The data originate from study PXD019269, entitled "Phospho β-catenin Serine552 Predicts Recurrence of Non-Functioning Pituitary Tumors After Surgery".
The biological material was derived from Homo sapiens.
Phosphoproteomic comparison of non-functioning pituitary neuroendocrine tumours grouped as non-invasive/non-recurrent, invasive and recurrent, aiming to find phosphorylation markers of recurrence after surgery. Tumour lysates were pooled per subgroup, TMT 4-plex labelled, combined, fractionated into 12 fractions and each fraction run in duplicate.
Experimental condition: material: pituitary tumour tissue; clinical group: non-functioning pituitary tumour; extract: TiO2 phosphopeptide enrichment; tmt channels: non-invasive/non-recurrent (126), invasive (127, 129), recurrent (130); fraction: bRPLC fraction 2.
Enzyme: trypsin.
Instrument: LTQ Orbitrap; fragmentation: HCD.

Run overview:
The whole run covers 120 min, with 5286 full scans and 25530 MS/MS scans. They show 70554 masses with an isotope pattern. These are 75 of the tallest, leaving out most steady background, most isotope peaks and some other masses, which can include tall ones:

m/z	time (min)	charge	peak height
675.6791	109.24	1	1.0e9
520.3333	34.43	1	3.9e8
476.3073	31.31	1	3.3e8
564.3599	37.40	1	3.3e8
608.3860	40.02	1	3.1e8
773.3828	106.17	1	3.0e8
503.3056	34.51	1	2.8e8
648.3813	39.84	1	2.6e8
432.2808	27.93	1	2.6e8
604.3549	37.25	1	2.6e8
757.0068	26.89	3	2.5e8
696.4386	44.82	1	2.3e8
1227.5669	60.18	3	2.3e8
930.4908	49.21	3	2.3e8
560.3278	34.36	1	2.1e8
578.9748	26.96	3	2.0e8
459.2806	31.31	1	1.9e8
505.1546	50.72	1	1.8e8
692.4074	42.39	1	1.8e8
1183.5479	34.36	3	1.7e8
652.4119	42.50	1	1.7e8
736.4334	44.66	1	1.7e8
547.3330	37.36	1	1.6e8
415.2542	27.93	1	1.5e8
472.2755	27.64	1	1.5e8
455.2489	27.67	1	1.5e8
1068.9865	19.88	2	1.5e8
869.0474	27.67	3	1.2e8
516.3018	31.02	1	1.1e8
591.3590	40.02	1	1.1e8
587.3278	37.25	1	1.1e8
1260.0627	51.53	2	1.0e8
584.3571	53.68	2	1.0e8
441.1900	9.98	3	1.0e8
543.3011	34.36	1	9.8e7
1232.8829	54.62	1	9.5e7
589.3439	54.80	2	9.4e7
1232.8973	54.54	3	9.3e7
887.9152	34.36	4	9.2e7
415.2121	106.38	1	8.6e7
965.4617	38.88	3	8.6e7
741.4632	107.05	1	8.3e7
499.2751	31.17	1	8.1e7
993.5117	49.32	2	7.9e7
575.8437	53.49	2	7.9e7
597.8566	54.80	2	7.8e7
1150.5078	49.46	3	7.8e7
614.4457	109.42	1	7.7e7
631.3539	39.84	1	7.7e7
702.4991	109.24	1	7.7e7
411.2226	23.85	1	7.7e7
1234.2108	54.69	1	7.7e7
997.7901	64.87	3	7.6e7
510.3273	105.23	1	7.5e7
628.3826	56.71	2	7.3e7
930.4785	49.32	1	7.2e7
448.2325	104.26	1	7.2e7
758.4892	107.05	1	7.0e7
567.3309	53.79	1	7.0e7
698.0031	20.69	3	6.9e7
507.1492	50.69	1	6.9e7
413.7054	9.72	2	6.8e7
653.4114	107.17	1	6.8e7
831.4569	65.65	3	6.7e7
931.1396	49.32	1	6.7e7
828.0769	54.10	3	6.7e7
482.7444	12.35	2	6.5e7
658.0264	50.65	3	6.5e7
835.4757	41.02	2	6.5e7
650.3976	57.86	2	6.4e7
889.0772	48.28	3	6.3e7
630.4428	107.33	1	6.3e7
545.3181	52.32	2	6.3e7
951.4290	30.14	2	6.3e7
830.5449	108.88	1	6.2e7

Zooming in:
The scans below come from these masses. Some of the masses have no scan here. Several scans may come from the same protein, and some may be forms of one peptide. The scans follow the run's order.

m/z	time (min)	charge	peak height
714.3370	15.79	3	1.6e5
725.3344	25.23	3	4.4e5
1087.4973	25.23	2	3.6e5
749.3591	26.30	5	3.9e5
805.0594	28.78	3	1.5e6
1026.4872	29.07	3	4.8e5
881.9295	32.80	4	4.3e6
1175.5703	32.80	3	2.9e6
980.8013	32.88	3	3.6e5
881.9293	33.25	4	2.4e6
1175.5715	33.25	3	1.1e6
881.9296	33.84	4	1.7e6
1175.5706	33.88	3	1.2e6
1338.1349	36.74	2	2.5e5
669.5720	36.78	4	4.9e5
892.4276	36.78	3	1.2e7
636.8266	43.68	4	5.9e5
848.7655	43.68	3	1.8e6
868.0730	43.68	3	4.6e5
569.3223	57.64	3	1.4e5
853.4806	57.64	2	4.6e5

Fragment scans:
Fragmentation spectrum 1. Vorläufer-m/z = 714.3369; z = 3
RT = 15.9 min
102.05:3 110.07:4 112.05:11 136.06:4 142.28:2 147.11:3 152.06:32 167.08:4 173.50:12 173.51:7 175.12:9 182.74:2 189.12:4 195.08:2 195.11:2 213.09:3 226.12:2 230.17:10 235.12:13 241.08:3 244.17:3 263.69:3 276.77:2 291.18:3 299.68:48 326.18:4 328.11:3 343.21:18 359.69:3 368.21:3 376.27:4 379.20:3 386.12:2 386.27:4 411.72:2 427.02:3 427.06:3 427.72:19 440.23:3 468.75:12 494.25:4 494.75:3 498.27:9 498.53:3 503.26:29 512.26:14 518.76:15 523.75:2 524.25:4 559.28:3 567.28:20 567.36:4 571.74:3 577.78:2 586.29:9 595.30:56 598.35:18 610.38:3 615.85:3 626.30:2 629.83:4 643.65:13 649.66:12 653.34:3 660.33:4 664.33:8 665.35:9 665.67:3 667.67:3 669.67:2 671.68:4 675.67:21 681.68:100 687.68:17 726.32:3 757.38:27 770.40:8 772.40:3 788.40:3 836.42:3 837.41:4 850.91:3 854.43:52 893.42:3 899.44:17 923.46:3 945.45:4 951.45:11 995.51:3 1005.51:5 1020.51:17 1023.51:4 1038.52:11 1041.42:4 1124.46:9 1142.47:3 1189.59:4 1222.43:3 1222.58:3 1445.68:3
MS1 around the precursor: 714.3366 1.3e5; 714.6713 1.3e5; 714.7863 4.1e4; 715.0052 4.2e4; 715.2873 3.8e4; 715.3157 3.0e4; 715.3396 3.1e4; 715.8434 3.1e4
Candidate: (tmt)-RPDHSGGSPS(ph)PPTSEPAR
Conf.: 98%
From: Smad nuclear-interacting protein 1 (SNIP1, Q8TAD8)
Annotation: 175.12 [y1], 343.21 [y3], 559.28 [y5], 660.33 [y6], 757.38 [y7], 379.20 [y7(2+)], 854.43 [y8], 427.72 [y8(2+)], 386.27 [b1], 598.35 [b3], 299.68 [b3(2+)], 368.21 [b4(2+)], 411.72 [b5(2+)], 440.23 [b6(2+)], 468.75 [b7(2+)], 1023.51 [b8], 512.26 [b8(2+)], 326.18 [y3-NH3], 836.42 [y8-H2O], 837.41 [y8-NH3], 923.46 [y9-H3PO4], 1020.51 [y10-H3PO4], 1445.68 [y15-H3PO4], 359.69 [b4-NH3(2+)], 1005.51 [b8-H2O], 503.26 [b8-H2O(2+)], 1189.59 [b10-H3PO4], 595.30 [b10-H3PO4(2+)], 850.91 [b15-H3PO4(2+)], 899.44 [b16-H3PO4(2+)], 995.51 [a8], 681.68 [prec-H3PO4(3+)], 195.11 [int. PP], 213.09 [int. PD], 102.05 [immonium E], 110.07 [immonium H], 230.17 [whole tag]

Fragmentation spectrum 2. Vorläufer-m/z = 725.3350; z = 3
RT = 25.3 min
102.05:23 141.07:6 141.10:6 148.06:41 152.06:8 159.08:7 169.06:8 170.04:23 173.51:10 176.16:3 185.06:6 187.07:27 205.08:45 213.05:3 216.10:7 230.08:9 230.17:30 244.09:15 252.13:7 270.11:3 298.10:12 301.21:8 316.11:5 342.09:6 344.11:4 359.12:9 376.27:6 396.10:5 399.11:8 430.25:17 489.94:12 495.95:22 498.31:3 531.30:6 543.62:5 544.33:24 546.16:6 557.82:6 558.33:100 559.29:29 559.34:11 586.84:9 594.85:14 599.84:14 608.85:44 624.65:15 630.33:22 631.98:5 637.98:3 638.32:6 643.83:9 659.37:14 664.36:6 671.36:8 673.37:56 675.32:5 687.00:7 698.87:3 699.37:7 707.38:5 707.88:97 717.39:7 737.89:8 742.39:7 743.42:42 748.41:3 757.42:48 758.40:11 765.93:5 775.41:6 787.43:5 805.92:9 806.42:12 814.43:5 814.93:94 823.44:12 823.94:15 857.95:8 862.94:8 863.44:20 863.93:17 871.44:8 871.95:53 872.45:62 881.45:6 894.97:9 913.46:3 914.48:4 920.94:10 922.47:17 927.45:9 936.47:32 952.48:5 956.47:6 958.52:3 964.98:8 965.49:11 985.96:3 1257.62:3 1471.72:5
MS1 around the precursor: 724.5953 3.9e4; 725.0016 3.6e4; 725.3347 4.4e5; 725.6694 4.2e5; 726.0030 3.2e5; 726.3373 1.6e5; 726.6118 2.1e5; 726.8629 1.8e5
Candidate: (tmt)-AEEAQK(tmt)TES(ph)VDNEGE
Conf.: 85%
Runners-up: (tmt)-AEEAQK(tmt)T(ph)ESVDNEGE (10%)
From: High mobility group nucleosome-binding domain-containing protein 3 (HMGN3, Q15651)
Annotation, assuming the first: 148.06 [y1], 205.08 [y2], 301.21 [b1], 430.25 [b2], 559.29 [b3], 630.33 [b4], 558.33 [b6(2+)], 608.85 [b7(2+)], 673.37 [b8(2+)], 920.94 [b12(2+)], 187.07 [y2-H2O], 316.11 [y3-H2O], 546.16 [y5-NH3], 599.84 [b7-H2O(2+)], 664.36 [b8-H2O(2+)], 707.88 [b9-H3PO4(2+)], 757.42 [b10-H3PO4(2+)], 814.93 [b11-H3PO4(2+)], 871.95 [b12-H3PO4(2+)], 936.47 [b13-H3PO4(2+)], 964.98 [b14-H3PO4(2+)], 531.30 [a3], 216.10 [int. NE-CO], 230.08 [int. DN], 244.09 [int. NE], 359.12 [int. DNE], 102.05 [immonium E], 230.17 [whole tag], 872.45 [b12-H3PO4(2+) isotope], 965.49 [b14-H3PO4(2+) isotope]

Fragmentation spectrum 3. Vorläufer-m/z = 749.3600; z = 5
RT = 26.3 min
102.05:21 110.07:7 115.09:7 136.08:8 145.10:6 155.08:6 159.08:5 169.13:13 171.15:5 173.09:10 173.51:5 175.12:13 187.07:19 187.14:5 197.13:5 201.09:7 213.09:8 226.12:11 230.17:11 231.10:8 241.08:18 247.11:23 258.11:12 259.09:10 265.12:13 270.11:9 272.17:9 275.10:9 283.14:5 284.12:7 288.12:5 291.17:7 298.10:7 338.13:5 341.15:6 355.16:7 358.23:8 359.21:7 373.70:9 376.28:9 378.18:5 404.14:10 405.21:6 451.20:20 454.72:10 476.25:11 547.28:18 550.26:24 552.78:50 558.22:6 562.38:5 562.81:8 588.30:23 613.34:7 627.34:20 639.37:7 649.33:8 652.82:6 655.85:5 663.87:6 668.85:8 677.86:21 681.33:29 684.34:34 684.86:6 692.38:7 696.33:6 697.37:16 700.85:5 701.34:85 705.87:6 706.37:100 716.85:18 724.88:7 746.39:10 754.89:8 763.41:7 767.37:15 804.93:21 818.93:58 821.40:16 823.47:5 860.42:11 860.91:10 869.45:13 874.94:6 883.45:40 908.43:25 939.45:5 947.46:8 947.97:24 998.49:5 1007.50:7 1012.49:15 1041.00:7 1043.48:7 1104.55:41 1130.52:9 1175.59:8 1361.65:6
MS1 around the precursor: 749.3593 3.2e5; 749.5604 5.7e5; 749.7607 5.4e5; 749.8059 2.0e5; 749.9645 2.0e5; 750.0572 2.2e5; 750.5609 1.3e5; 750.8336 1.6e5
Candidate: (tmt)-QIAERPAEETGPQEEEGETAGEAPVSHHAATER
Conf.: 99%
From: Spectrin beta chain, erythrocytic (SPTB, P11277)
Annotation: 175.12 [y1], 405.21 [y3], 476.25 [y4], 547.28 [y5], 684.34 [y6], 821.40 [y7], 908.43 [y8], 454.72 [y8(2+)], 1007.50 [y9], 1104.55 [y10], 552.78 [y10(2+)], 1175.59 [y11], 588.30 [y11(2+)], 652.82 [y12(2+)], 1361.65 [y13], 681.33 [y13(2+)], 716.85 [y14(2+)], 767.37 [y15(2+)], 358.23 [b1], 562.81 [b8(2+)], 627.34 [b9(2+)], 677.86 [b10(2+)], 706.37 [b11(2+)], 754.89 [b12(2+)], 818.93 [b13(2+)], 883.45 [b14(2+)], 947.97 [b15(2+)], 1012.49 [b16(2+)], 1041.00 [b17(2+)], 668.85 [b10-H2O(2+)], 697.37 [b11-H2O(2+)], 746.39 [b12-NH3(2+)], 874.94 [b14-NH3(2+)], 939.45 [b15-NH3(2+)], 145.10 [int. TA-CO], 155.08 [int. GP], 159.08 [int. TG], 169.13 [int. PV-CO], 173.09 [int. TA], 187.07 [int. EG], 197.13 [int. PV], 201.09 [int. AE], 213.09 [int. ET-H2O], 226.12 [int. PQ], 231.10 [int. ET], 241.08 [int. EE-H2O], 258.11 [int. QE], 259.09 [int. EE], 270.11 [int. ETG-H2O], 283.14 [int. GPQ], 288.12 [int. ETG], 355.16 [int. PQE], 102.05 [immonium E], 110.07 [immonium H], 230.17 [whole tag]

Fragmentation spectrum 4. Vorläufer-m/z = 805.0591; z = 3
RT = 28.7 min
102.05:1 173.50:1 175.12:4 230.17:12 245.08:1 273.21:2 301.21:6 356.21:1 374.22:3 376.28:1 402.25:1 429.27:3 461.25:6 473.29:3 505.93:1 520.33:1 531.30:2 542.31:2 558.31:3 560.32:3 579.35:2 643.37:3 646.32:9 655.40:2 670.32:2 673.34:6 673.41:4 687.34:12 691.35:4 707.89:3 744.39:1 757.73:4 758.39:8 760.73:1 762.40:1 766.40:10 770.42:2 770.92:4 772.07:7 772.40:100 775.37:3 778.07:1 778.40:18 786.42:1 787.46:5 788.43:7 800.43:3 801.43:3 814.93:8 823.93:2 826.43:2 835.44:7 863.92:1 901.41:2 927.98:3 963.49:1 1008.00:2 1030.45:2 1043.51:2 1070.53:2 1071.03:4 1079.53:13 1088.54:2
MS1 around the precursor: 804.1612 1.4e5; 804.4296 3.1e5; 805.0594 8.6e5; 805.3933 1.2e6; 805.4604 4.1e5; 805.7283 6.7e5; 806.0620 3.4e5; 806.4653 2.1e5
Candidate: (tmt)-ATEDEGS(ph)EQK(tmt)IPEATNR
Conf.: 99%
From: Antithrombin-III (SERPINC1, P01008)
Annotation: 175.12 [y1], 461.25 [y4], 687.34 [y6], 800.43 [y7], 579.35 [y8(2+)], 643.37 [y9(2+)], 707.89 [y10(2+)], 301.21 [b1], 402.25 [b2], 531.30 [b3], 646.32 [b4], 775.37 [b5], 863.92 [b11(2+)], 670.32 [y6-NH3], 770.92 [y12-H3PO4(2+)], 835.44 [y13-H3PO4(2+)], 1008.00 [y16-H3PO4(2+)], 901.41 [b7-H3PO4], 1030.45 [b8-H3PO4], 758.39 [b10-H3PO4(2+)], 814.93 [b11-H3PO4(2+)], 927.98 [b13-H3PO4(2+)], 963.49 [b14-H3PO4(2+)], 273.21 [a1], 772.40 [prec-H3PO4(3+)], 245.08 [int. ED], 102.05 [immonium E], 230.17 [whole tag]

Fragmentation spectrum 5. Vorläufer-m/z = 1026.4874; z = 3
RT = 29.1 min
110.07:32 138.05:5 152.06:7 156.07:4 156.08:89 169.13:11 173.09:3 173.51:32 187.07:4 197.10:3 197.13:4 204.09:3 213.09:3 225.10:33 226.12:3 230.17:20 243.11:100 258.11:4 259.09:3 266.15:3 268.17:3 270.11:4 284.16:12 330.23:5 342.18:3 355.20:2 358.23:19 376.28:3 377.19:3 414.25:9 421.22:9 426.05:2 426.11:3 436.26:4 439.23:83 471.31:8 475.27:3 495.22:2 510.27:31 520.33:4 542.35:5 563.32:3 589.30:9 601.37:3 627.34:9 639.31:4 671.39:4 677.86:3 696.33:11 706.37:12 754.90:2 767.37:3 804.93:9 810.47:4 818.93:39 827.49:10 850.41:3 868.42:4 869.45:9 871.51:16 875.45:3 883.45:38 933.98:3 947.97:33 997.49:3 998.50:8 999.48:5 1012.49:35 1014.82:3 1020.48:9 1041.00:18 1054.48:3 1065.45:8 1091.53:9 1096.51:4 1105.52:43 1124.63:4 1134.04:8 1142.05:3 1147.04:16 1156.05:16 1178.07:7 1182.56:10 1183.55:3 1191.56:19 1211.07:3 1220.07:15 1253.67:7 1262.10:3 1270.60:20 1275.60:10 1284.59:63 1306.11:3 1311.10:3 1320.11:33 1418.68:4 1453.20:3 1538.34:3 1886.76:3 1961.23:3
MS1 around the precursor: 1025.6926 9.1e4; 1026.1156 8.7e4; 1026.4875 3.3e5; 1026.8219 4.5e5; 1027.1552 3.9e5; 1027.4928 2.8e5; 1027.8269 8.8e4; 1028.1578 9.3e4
Compared with scan 3, this peptide measures about 665.32 Da lighter. Recurring here: scan 3's b10(2+), b11(2+), b12(2+), b13(2+), b14(2+), b15(2+), b16(2+) and b17(2+). Moved by the same mass: that scan's y7 to 156.08 (y1 here), y8 to 243.11 (y2 here), y9 to 342.18 (y3 here), y10 to 439.23 (y4 here), y11 to 510.27 (y5 here).
Candidate: (tmt)-QIAERPAEETGPQEEEGETAGEAPVSH
Conf.: 99%
From: Spectrin beta chain, erythrocytic (SPTB, P11277)
Annotation: 156.08 [y1], 243.11 [y2], 342.18 [y3], 439.23 [y4], 510.27 [y5], 639.31 [y6], 696.33 [y7], 767.37 [y8], 868.42 [y9], 1054.48 [y11], 358.23 [b1], 471.31 [b2], 542.35 [b3], 671.39 [b4], 827.49 [b5], 414.25 [b5(2+)], 1124.63 [b8], 1253.67 [b9], 627.34 [b9(2+)], 677.86 [b10(2+)], 706.37 [b11(2+)], 754.90 [b12(2+)], 818.93 [b13(2+)], 883.45 [b14(2+)], 947.97 [b15(2+)], 1012.49 [b16(2+)], 1041.00 [b17(2+)], 1105.52 [b18(2+)], 1156.05 [b19(2+)], 1191.56 [b20(2+)], 1220.07 [b21(2+)], 1284.59 [b22(2+)], 1320.11 [b23(2+)], 225.10 [y2-H2O], 421.22 [y4-H2O], 850.41 [y9-H2O], 810.47 [b5-NH3], 1096.51 [b18-H2O(2+)], 1147.04 [b19-H2O(2+)], 1182.56 [b20-H2O(2+)], 1211.07 [b21-H2O(2+)], 1275.60 [b22-H2O(2+)], 1311.10 [b23-H2O(2+)], 330.23 [a1], 1020.48 [prec-H2O(3+)], 169.13 [int. PV-CO], 173.09 [int. TA], 187.07 [int. EG], 197.13 [int. PV], 226.12 [int. PQ], 258.11 [int. QE], 259.09 [int. EE], 266.15 [int. PVS-H2O], 268.17 [int. APV], 284.16 [int. PVS], 355.20 [int. APVS], 110.07 [immonium H], 230.17 [whole tag]

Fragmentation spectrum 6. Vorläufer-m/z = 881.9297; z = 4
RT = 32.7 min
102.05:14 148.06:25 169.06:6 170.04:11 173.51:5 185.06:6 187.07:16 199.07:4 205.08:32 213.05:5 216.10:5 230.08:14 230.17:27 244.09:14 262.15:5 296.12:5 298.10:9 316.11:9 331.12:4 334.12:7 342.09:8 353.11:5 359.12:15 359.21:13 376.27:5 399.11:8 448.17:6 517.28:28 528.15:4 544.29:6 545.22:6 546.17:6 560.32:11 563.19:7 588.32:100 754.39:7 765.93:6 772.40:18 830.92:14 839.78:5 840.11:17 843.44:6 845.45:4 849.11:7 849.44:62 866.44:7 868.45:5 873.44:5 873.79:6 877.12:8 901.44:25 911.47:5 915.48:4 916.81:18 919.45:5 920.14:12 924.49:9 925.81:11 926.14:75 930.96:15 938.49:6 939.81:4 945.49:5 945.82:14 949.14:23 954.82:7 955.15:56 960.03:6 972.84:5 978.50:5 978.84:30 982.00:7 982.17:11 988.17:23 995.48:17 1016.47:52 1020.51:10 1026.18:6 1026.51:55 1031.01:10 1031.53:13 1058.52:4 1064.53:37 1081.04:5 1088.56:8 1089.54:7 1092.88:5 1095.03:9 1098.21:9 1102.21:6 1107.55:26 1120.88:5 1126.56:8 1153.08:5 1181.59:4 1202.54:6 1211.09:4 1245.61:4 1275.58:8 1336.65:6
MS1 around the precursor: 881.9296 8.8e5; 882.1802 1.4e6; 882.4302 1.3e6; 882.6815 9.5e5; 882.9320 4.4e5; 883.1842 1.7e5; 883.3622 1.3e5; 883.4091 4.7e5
Candidate: (tmt)-EGTAPSEN(deam)GETK(tmt)AEEAQK(tmt)TESVDNEGE
Conf.: 98%
From: High mobility group nucleosome-binding domain-containing protein 3 (HMGN3, Q15651)
Annotation: 148.06 [y1], 205.08 [y2], 334.12 [y3], 448.17 [y4], 563.19 [y5], 1336.65 [y10], 359.21 [b1], 517.28 [b3], 588.32 [b4], 772.40 [b6], 901.44 [b7], 1016.47 [b8], 1202.54 [b10], 830.92 [b12(2+)], 866.44 [b13(2+)], 930.96 [b14(2+)], 995.48 [b15(2+)], 1031.01 [b16(2+)], 1095.03 [b17(2+)], 849.44 [b18(3+)], 926.14 [b20(3+)], 955.15 [b21(3+)], 988.17 [b22(3+)], 1026.51 [b23(3+)], 1064.53 [b24(3+)], 1107.55 [b25(3+)], 1126.56 [b26(3+)], 187.07 [y2-H2O], 316.11 [y3-H2O], 546.17 [y5-NH3], 1153.08 [y17-H2O(2+)], 754.39 [b6-H2O], 560.32 [a4], 216.10 [int. NE-CO], 230.08 [int. DN], 244.09 [int. NE], 359.12 [int. DNE], 102.05 [immonium E], 230.17 [whole tag]

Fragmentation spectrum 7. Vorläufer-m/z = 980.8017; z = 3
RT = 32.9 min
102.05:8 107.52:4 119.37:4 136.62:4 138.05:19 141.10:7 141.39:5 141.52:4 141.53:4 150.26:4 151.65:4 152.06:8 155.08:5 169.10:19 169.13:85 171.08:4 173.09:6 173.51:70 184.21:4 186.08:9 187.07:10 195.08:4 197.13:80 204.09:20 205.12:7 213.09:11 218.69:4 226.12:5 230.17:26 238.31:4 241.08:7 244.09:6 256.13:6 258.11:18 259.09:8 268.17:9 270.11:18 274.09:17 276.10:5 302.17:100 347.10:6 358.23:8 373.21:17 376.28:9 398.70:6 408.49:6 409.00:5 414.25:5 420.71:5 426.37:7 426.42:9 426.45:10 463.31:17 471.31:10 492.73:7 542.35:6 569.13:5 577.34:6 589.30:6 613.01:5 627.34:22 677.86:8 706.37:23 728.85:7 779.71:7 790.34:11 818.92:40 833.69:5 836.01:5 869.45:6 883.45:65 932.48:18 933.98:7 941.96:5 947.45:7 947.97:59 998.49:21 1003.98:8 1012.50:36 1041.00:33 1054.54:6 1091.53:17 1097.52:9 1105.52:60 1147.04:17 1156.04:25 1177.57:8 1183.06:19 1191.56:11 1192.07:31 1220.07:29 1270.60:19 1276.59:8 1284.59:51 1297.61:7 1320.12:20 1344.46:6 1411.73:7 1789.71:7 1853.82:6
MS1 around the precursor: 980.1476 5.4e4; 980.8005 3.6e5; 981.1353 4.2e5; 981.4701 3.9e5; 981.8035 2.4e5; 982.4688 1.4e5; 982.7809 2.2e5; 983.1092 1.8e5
Relative to scan 5, this peptide measures about 137.06 Da lighter. Recurring here: scan 5's b16(2+), b17(2+), b18(2+), b19(2+), b20(2+), b21(2+), b22(2+) and b23(2+). Moved by the same mass: scan 5's y3 to 205.12 (y2 here), y4 to 302.17 (y3 here), y5 to 373.21 (y4 here).
Candidate: (tmt)-QIAERPAEETGPQEEEGETAGEAPVS
Conf.: 99%
From: Spectrin beta chain, erythrocytic (SPTB, P11277)
Annotation: 205.12 [y2], 302.17 [y3], 373.21 [y4], 358.23 [b1], 471.31 [b2], 542.35 [b3], 414.25 [b5(2+)], 627.34 [b9(2+)], 677.86 [b10(2+)], 1411.73 [b11], 706.37 [b11(2+)], 818.92 [b13(2+)], 883.45 [b14(2+)], 947.97 [b15(2+)], 1012.50 [b16(2+)], 1041.00 [b17(2+)], 1105.52 [b18(2+)], 1156.04 [b19(2+)], 1191.56 [b20(2+)], 1220.07 [b21(2+)], 1284.59 [b22(2+)], 1320.12 [b23(2+)], 1003.98 [b16-NH3(2+)], 1147.04 [b19-H2O(2+)], 1183.06 [b20-NH3(2+)], 141.10 [int. PA-CO], 155.08 [int. GP], 169.10 [int. PA], 169.13 [int. PV-CO], 173.09 [int. TA], 187.07 [int. EG], 197.13 [int. PV], 226.12 [int. PQ], 241.08 [int. EE-H2O], 256.13 [int. TGP], 258.11 [int. QE], 259.09 [int. EE], 268.17 [int. APV], 102.05 [immonium E], 230.17 [whole tag]

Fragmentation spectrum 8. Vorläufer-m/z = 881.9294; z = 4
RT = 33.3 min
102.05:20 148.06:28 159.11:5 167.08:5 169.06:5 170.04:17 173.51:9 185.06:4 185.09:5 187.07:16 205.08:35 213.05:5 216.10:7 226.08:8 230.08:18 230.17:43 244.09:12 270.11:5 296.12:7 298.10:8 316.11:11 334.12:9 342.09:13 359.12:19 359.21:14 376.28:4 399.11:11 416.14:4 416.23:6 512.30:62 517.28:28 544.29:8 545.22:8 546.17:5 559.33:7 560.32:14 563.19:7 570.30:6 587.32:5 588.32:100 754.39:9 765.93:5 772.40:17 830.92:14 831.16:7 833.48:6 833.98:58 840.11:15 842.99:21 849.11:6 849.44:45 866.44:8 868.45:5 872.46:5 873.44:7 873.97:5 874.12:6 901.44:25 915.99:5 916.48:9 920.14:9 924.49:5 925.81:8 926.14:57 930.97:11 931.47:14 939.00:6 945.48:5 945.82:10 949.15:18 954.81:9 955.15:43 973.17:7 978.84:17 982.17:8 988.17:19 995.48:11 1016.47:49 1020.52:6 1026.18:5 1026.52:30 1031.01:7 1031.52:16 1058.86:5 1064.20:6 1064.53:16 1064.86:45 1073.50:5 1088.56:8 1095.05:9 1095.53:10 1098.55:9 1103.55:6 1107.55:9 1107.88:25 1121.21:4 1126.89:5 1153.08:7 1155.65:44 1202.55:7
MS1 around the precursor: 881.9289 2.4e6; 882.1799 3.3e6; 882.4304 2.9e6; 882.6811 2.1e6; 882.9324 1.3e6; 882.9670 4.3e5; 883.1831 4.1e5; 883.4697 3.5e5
Same precursor as scan 6. Recurring here: scan 6's b22(3+), b23(3+), b24(3+), b25(3+), y1, y2, y3 and y5.
Candidate: (tmt)-EGTAPSEN(deam)GETK(tmt)AEEAQK(tmt)TESVDNEGE
Conf.: 98%
From: High mobility group nucleosome-binding domain-containing protein 3 (HMGN3, Q15651)
Annotation: 148.06 [y1], 205.08 [y2], 334.12 [y3], 563.19 [y5], 359.21 [b1], 416.23 [b2], 517.28 [b3], 588.32 [b4], 772.40 [b6], 901.44 [b7], 1016.47 [b8], 830.92 [b12(2+)], 866.44 [b13(2+)], 930.97 [b14(2+)], 995.48 [b15(2+)], 1031.01 [b16(2+)], 849.44 [b18(3+)], 926.14 [b20(3+)], 955.15 [b21(3+)], 988.17 [b22(3+)], 1026.52 [b23(3+)], 1064.53 [b24(3+)], 1107.55 [b25(3+)], 187.07 [y2-H2O], 316.11 [y3-H2O], 546.17 [y5-NH3], 1153.08 [y17-H2O(2+)], 570.30 [b4-H2O], 754.39 [b6-H2O], 560.32 [a4], 167.08 [int. PS-H2O], 185.09 [int. PS], 216.10 [int. NE-CO], 226.08 [int. NE-H2O], 230.08 [int. DN], 244.09 [int. NE], 359.12 [int. DNE], 416.14 [int. DNEG], 102.05 [immonium E], 230.17 [whole tag], 931.47 [b14(2+) isotope], 1064.86 [b24(3+) isotope], 1107.88 [b25(3+) isotope]

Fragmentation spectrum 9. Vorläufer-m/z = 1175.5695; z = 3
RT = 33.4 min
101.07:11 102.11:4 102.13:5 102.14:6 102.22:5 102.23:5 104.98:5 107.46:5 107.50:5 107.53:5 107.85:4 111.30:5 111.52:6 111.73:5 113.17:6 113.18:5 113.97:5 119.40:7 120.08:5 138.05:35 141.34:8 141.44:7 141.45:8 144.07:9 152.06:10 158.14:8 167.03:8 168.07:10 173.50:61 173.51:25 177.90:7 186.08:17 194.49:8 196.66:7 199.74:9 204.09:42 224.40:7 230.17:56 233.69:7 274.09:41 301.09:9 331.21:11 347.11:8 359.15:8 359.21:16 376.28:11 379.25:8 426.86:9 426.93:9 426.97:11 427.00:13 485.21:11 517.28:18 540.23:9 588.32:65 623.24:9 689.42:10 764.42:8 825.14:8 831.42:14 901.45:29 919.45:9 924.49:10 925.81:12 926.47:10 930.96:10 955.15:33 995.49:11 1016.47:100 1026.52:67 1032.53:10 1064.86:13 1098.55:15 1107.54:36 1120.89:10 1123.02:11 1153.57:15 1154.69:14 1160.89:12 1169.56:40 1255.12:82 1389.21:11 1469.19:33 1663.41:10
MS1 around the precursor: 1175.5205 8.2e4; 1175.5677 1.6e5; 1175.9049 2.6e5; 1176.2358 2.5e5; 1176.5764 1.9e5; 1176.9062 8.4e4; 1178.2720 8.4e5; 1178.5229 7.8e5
Same neutral mass as scan 8, in a different charge state and at about the same time. The peaks in common include scan 8's b1, b3, b4, b7, b8, b14(2+) and b15(2+).
Candidate: (tmt)-EGTAPSEN(deam)GETK(tmt)AEEAQK(tmt)TESVDNEGE
Conf.: 85%
From: High mobility group nucleosome-binding domain-containing protein 3 (HMGN3, Q15651)
Annotation: 1255.12 [y19(2+)], 1469.19 [y23(2+)], 359.21 [b1], 517.28 [b3], 588.32 [b4], 901.45 [b7], 1016.47 [b8], 930.96 [b14(2+)], 995.49 [b15(2+)], 1153.57 [y17-NH3(2+)], 331.21 [a1], 1169.56 [prec-H2O(3+)], 101.07 [immonium Q], 230.17 [whole tag]

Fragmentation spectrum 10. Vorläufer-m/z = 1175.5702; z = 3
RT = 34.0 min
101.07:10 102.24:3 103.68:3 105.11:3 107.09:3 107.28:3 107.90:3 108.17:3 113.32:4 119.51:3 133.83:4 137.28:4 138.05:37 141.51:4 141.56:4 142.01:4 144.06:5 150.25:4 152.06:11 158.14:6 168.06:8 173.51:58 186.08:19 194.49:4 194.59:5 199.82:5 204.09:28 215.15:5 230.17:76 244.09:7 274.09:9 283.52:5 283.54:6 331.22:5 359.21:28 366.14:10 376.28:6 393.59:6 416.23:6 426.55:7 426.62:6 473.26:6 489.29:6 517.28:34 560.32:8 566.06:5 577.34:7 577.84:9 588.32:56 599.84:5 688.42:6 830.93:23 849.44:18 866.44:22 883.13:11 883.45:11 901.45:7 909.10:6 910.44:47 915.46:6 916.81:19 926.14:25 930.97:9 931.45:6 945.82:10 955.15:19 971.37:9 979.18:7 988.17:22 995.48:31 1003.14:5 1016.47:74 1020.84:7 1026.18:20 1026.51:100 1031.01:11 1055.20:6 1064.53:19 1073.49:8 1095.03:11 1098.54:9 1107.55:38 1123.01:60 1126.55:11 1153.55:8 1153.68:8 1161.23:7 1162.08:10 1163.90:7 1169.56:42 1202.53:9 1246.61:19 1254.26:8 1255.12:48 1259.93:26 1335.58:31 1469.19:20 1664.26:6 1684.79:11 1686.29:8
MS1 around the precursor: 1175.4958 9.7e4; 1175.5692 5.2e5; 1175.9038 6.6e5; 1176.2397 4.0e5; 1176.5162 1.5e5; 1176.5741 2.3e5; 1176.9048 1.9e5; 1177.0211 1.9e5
The same neutral mass as scan 8, at another charge. Shared peaks include that scan's b4, b7, b8, b12(2+), b13(2+), b14(2+), b15(2+) and b16(2+).
Candidate: (tmt)-EGTAPSEN(deam)GETK(tmt)AEEAQK(tmt)TESVDNEGE
Conf.: 99%
From: High mobility group nucleosome-binding domain-containing protein 3 (HMGN3, Q15651)
Annotation: 1162.08 [y17(2+)], 1255.12 [y19(2+)], 1469.19 [y23(2+)], 359.21 [b1], 416.23 [b2], 517.28 [b3], 588.32 [b4], 901.45 [b7], 1016.47 [b8], 1073.49 [b9], 1202.53 [b10], 830.93 [b12(2+)], 866.44 [b13(2+)], 930.97 [b14(2+)], 995.48 [b15(2+)], 1031.01 [b16(2+)], 1095.03 [b17(2+)], 1246.61 [y19-NH3(2+)], 331.22 [a1], 489.29 [a3], 560.32 [a4], 1169.56 [prec-H2O(3+)], 101.07 [immonium Q], 230.17 [whole tag]

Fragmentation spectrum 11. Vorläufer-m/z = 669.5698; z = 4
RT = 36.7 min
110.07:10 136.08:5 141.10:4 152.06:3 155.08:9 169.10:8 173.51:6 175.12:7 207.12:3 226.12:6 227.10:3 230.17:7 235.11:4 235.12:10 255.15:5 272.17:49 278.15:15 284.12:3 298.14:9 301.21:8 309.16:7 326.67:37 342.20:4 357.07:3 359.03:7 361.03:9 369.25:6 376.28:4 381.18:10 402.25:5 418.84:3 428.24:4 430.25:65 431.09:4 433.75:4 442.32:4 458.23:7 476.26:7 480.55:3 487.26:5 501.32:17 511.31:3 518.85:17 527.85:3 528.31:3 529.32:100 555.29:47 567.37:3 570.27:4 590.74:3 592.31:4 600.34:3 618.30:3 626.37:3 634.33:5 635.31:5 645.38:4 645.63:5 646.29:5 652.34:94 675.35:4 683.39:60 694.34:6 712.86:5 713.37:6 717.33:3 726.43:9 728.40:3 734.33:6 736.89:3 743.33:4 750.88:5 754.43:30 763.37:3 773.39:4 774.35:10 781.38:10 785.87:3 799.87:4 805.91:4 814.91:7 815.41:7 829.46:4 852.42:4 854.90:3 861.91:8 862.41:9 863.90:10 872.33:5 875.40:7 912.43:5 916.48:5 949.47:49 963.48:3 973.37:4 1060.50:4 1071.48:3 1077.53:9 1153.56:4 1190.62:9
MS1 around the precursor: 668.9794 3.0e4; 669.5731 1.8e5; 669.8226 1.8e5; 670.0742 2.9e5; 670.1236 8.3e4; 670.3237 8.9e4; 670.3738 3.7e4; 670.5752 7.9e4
Candidate: (tmt)-AEVPGATGGDS(ph)PHLQPAEPPGEPR
Conf.: 98%
From: Myelin expression factor 2 (MYEF2, Q9P2K5)
Annotation: 175.12 [y1], 272.17 [y2], 458.23 [y4], 555.29 [y5], 278.15 [y5(2+)], 652.34 [y6], 326.67 [y6(2+)], 781.38 [y7], 852.42 [y8], 949.47 [y9], 1077.53 [y10], 1190.62 [y11], 712.86 [y13(2+)], 301.21 [b1], 430.25 [b2], 529.32 [b3], 626.37 [b4], 683.39 [b5], 754.43 [b6], 743.33 [b13(2+)], 799.87 [b14(2+)], 863.90 [b15(2+)], 912.43 [b16(2+)], 255.15 [y2-NH3], 634.33 [y6-H2O], 635.31 [y6-NH3], 763.37 [y7-H2O], 1060.50 [y10-NH3], 861.91 [y17-H3PO4(2+)], 511.31 [b3-H2O], 1153.56 [b11-H3PO4], 694.34 [b13-H3PO4(2+)], 734.33 [b13-H2O(2+)], 750.88 [b14-H3PO4(2+)], 814.91 [b15-H3PO4(2+)], 854.90 [b15-H2O(2+)], 963.48 [b18-H3PO4(2+)], 402.25 [a2], 501.32 [a3], 726.43 [a6], 141.10 [int. PA-CO], 155.08 [int. PG], 169.10 [int. PA], 207.12 [int. PH-CO], 226.12 [int. QP], 227.10 [int. EP], 235.12 [int. PH], 284.12 [int. PGE], 298.14 [int. PAE], 381.18 [int. EPPG], 476.26 [int. PHLQ], 110.07 [immonium H], 230.17 [whole tag], 713.37 [y13(2+) isotope], 815.41 [b15-H3PO4(2+) isotope], 862.41 [y17-H3PO4(2+) isotope]

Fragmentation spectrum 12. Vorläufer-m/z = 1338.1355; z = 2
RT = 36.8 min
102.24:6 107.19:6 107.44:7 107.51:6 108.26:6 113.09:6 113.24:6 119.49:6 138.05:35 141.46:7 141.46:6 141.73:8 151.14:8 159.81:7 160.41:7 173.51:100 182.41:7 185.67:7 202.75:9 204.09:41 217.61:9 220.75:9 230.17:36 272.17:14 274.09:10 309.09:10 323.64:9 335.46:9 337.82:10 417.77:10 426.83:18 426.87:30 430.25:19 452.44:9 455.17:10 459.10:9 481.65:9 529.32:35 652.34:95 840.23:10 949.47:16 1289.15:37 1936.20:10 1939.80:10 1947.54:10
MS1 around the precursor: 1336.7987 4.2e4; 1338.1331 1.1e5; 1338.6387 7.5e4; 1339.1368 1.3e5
Candidate: (tmt)-AEVPGATGGDS(ph)PHLQPAEPPGEPR
Conf.: 35%
Runners-up: (tmt)-AEVPGAT(ph)GGDSPHLQPAEPPGEPR (25%)
From: Myelin expression factor 2 (MYEF2, Q9P2K5), if the peptide is right
Annotation, assuming the first: 272.17 [y2], 652.34 [y6], 949.47 [y9], 430.25 [b2], 529.32 [b3], 1289.15 [prec-H3PO4(2+)], 230.17 [whole tag]

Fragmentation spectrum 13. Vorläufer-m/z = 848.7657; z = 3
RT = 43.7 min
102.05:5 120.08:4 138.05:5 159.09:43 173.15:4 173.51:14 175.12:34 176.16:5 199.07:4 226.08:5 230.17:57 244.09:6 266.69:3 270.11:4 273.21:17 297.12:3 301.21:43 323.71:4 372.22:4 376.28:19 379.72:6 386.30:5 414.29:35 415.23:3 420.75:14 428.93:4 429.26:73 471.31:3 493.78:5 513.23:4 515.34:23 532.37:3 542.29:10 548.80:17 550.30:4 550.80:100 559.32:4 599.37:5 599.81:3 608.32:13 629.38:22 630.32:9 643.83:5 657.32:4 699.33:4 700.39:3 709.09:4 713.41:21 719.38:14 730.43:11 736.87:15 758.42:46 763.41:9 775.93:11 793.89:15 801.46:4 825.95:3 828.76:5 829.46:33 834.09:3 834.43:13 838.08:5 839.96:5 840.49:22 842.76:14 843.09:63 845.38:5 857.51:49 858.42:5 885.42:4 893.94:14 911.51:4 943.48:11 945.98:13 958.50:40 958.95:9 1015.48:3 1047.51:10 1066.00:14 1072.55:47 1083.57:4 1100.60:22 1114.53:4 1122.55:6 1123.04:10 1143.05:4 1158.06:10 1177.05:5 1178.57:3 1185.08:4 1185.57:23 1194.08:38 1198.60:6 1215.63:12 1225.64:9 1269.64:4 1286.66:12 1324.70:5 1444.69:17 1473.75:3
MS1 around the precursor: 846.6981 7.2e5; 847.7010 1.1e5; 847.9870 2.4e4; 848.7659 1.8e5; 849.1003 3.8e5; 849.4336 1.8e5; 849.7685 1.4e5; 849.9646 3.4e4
Candidate: (tmt)-ALTNEAENWADNEPNNK(tmt)R
Conf.: 99%
From: P-selectin (SELP, P16109)
Annotation: 175.12 [y1], 266.69 [y2(2+)], 323.71 [y3(2+)], 857.51 [y5], 429.26 [y5(2+)], 493.78 [y6(2+)], 1100.60 [y7], 550.80 [y7(2+)], 1215.63 [y8], 608.32 [y8(2+)], 1286.66 [y9], 643.83 [y9(2+)], 736.87 [y10(2+)], 793.89 [y11(2+)], 858.42 [y12(2+)], 893.94 [y13(2+)], 1015.48 [y15(2+)], 1066.00 [y16(2+)], 1122.55 [y17(2+)], 301.21 [b1], 414.29 [b2], 515.34 [b3], 629.38 [b4], 758.42 [b5], 829.46 [b6], 958.50 [b7], 1072.55 [b8], 1444.69 [b11], 372.22 [y4-NH3(2+)], 840.49 [y5-NH3], 420.75 [y5-NH3(2+)], 1083.57 [y7-NH3], 542.29 [y7-NH3(2+)], 1198.60 [y8-NH3], 599.81 [y8-NH3(2+)], 1269.64 [y9-NH3], 885.42 [y13-NH3(2+)], 273.21 [a1], 386.30 [a2], 730.43 [a5], 801.46 [a6], 842.76 [prec-H2O(3+)], 843.09 [prec-NH3(3+)], 226.08 [int. NE-H2O], 244.09 [int. NE], 102.05 [immonium E], 159.09 [immonium W], 230.17 [whole tag], 1123.04 [y17(2+) isotope]

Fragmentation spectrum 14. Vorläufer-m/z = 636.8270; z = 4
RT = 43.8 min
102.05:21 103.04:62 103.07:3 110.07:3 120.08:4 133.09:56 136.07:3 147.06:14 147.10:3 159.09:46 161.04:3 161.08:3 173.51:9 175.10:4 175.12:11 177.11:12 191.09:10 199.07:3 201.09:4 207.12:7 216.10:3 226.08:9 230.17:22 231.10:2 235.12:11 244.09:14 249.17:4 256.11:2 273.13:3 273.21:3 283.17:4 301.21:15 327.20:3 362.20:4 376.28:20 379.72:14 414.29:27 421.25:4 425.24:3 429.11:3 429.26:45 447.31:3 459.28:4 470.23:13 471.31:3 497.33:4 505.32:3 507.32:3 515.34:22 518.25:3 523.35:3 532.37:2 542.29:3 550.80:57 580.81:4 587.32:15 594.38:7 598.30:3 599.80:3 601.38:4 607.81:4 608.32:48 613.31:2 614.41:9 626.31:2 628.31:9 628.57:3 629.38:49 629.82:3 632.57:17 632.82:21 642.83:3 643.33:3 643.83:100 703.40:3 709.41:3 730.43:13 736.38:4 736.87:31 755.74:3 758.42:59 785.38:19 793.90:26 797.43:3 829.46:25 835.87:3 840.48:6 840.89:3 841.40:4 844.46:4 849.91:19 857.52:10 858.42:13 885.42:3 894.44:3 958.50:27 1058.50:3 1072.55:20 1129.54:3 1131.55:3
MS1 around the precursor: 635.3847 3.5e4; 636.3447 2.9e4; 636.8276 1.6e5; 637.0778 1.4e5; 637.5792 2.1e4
The same neutral mass as scan 13, at another charge and at about the same time. The peaks in common include scan 13's y5, y5(2+), y7(2+), y8(2+), y9(2+), y10(2+), y11(2+) and y12(2+).
Candidate: (tmt)-ALTNEAENWADNEPNNK(tmt)R
Conf.: 99%
From: P-selectin (SELP, P16109)
Annotation: 175.12 [y1], 857.52 [y5], 429.26 [y5(2+)], 550.80 [y7(2+)], 608.32 [y8(2+)], 643.83 [y9(2+)], 736.87 [y10(2+)], 793.90 [y11(2+)], 858.42 [y12(2+)], 301.21 [b1], 414.29 [b2], 515.34 [b3], 629.38 [b4], 758.42 [b5], 829.46 [b6], 958.50 [b7], 1072.55 [b8], 542.29 [y7-NH3(2+)], 599.80 [y8-NH3(2+)], 785.38 [y11-NH3(2+)], 849.91 [y12-NH3(2+)], 885.42 [y13-NH3(2+)], 497.33 [b3-H2O], 273.21 [a1], 601.38 [a4], 730.43 [a5], 632.57 [prec-NH3(4+)], 201.09 [int. EA], 216.10 [int. TN], 226.08 [int. NE-H2O], 244.09 [int. NE], 102.05 [immonium E], 159.09 [immonium W], 230.17 [whole tag], 632.82 [prec-NH3(4+) isotope]

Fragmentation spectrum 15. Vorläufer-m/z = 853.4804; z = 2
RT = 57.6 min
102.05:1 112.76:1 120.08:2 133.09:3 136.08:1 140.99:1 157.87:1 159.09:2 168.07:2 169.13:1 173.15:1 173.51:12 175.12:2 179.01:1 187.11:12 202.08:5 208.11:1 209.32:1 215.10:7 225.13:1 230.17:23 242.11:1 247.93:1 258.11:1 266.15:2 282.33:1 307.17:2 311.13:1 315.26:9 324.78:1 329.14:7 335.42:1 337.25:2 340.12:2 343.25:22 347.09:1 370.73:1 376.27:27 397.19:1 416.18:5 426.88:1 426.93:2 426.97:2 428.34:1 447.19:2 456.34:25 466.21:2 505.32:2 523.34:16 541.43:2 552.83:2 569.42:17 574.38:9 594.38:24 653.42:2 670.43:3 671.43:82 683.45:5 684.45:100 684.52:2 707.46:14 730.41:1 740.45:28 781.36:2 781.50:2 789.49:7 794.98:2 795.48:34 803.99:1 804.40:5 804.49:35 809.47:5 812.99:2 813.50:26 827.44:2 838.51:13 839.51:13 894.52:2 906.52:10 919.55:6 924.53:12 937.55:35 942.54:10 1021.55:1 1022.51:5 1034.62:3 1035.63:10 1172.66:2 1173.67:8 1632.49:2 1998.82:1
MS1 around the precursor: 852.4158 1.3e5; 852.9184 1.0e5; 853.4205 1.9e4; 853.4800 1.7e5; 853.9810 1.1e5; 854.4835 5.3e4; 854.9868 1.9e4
Candidate: (tmt)-LLLDPSS(ph)PPTK(tmt)
Conf.: 99%
From: Ragulator complex protein LAMTOR1 (LAMTOR1, Q6IAA8)
Annotation: 376.27 [y1], 574.38 [y3], 671.43 [y4], 1022.51 [y7], 343.25 [b1], 456.34 [b2], 569.42 [b3], 684.45 [b4], 781.50 [b5], 653.42 [y4-H2O], 740.45 [y5-H3PO4], 370.73 [y5-H3PO4(2+)], 924.53 [y7-H3PO4], 937.55 [b7-H3PO4], 315.26 [a1], 428.34 [a2], 541.43 [a3], 804.49 [prec-H3PO4(2+)], 230.17 [whole tag]

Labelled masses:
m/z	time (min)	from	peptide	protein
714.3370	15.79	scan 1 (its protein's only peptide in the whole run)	(tmt)-RPDHSGGSPS(ph)PPTSEPAR	SNIP1 (rests on one peptide)
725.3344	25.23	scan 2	(tmt)-AEEAQK(tmt)TES(ph)VDNEGE (site uncertain)	HMGN3
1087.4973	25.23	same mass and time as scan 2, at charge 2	(tmt)-AEEAQK(tmt)TES(ph)VDNEGE (site uncertain)	HMGN3
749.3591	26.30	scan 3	(tmt)-QIAERPAEETGPQEEEGETAGEAPVSHHAATER	SPTB
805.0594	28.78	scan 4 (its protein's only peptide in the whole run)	(tmt)-ATEDEGS(ph)EQK(tmt)IPEATNR	SERPINC1 (rests on one peptide)
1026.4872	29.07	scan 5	(tmt)-QIAERPAEETGPQEEEGETAGEAPVSH	SPTB
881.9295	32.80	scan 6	(tmt)-EGTAPSEN(deam)GETK(tmt)AEEAQK(tmt)TESVDNEGE	HMGN3
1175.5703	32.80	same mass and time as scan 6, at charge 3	(tmt)-EGTAPSEN(deam)GETK(tmt)AEEAQK(tmt)TESVDNEGE	HMGN3
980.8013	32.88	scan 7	(tmt)-QIAERPAEETGPQEEEGETAGEAPVS	SPTB
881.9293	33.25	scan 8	(tmt)-EGTAPSEN(deam)GETK(tmt)AEEAQK(tmt)TESVDNEGE	HMGN3
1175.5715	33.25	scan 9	(tmt)-EGTAPSEN(deam)GETK(tmt)AEEAQK(tmt)TESVDNEGE	HMGN3
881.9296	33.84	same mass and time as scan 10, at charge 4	(tmt)-EGTAPSEN(deam)GETK(tmt)AEEAQK(tmt)TESVDNEGE	HMGN3
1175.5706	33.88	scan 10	(tmt)-EGTAPSEN(deam)GETK(tmt)AEEAQK(tmt)TESVDNEGE	HMGN3
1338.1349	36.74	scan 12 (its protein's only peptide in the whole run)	(tmt)-AEVPGATGGDS(ph)PHLQPAEPPGEPR (only a guess)	MYEF2, if the peptide is right (rests on one peptide)
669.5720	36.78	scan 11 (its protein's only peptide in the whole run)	(tmt)-AEVPGATGGDS(ph)PHLQPAEPPGEPR	MYEF2 (rests on one peptide)
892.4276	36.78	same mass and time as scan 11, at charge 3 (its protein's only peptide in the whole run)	(tmt)-AEVPGATGGDS(ph)PHLQPAEPPGEPR	MYEF2 (rests on one peptide)
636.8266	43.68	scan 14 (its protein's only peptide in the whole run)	(tmt)-ALTNEAENWADNEPNNK(tmt)R	SELP (rests on one peptide)
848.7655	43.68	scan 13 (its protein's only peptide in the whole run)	(tmt)-ALTNEAENWADNEPNNK(tmt)R	SELP (rests on one peptide)
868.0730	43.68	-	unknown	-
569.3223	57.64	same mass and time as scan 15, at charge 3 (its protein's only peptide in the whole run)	(tmt)-LLLDPSS(ph)PPTK(tmt)	LAMTOR1 (rests on one peptide)
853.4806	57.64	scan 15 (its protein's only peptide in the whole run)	(tmt)-LLLDPSS(ph)PPTK(tmt)	LAMTOR1 (rests on one peptide)

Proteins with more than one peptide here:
- Scans 2, 6, 8, 9 and 10: 2 peptides of High mobility group nucleosome-binding domain-containing protein 3 (HMGN3, Q15651). These scans cover residues 73-99 of its 99 residues.
- Scans 3, 5 and 7: 3 peptides of Spectrin beta chain, erythrocytic (SPTB, P11277). These scans cover residues 2080-2112 of its 2137 residues.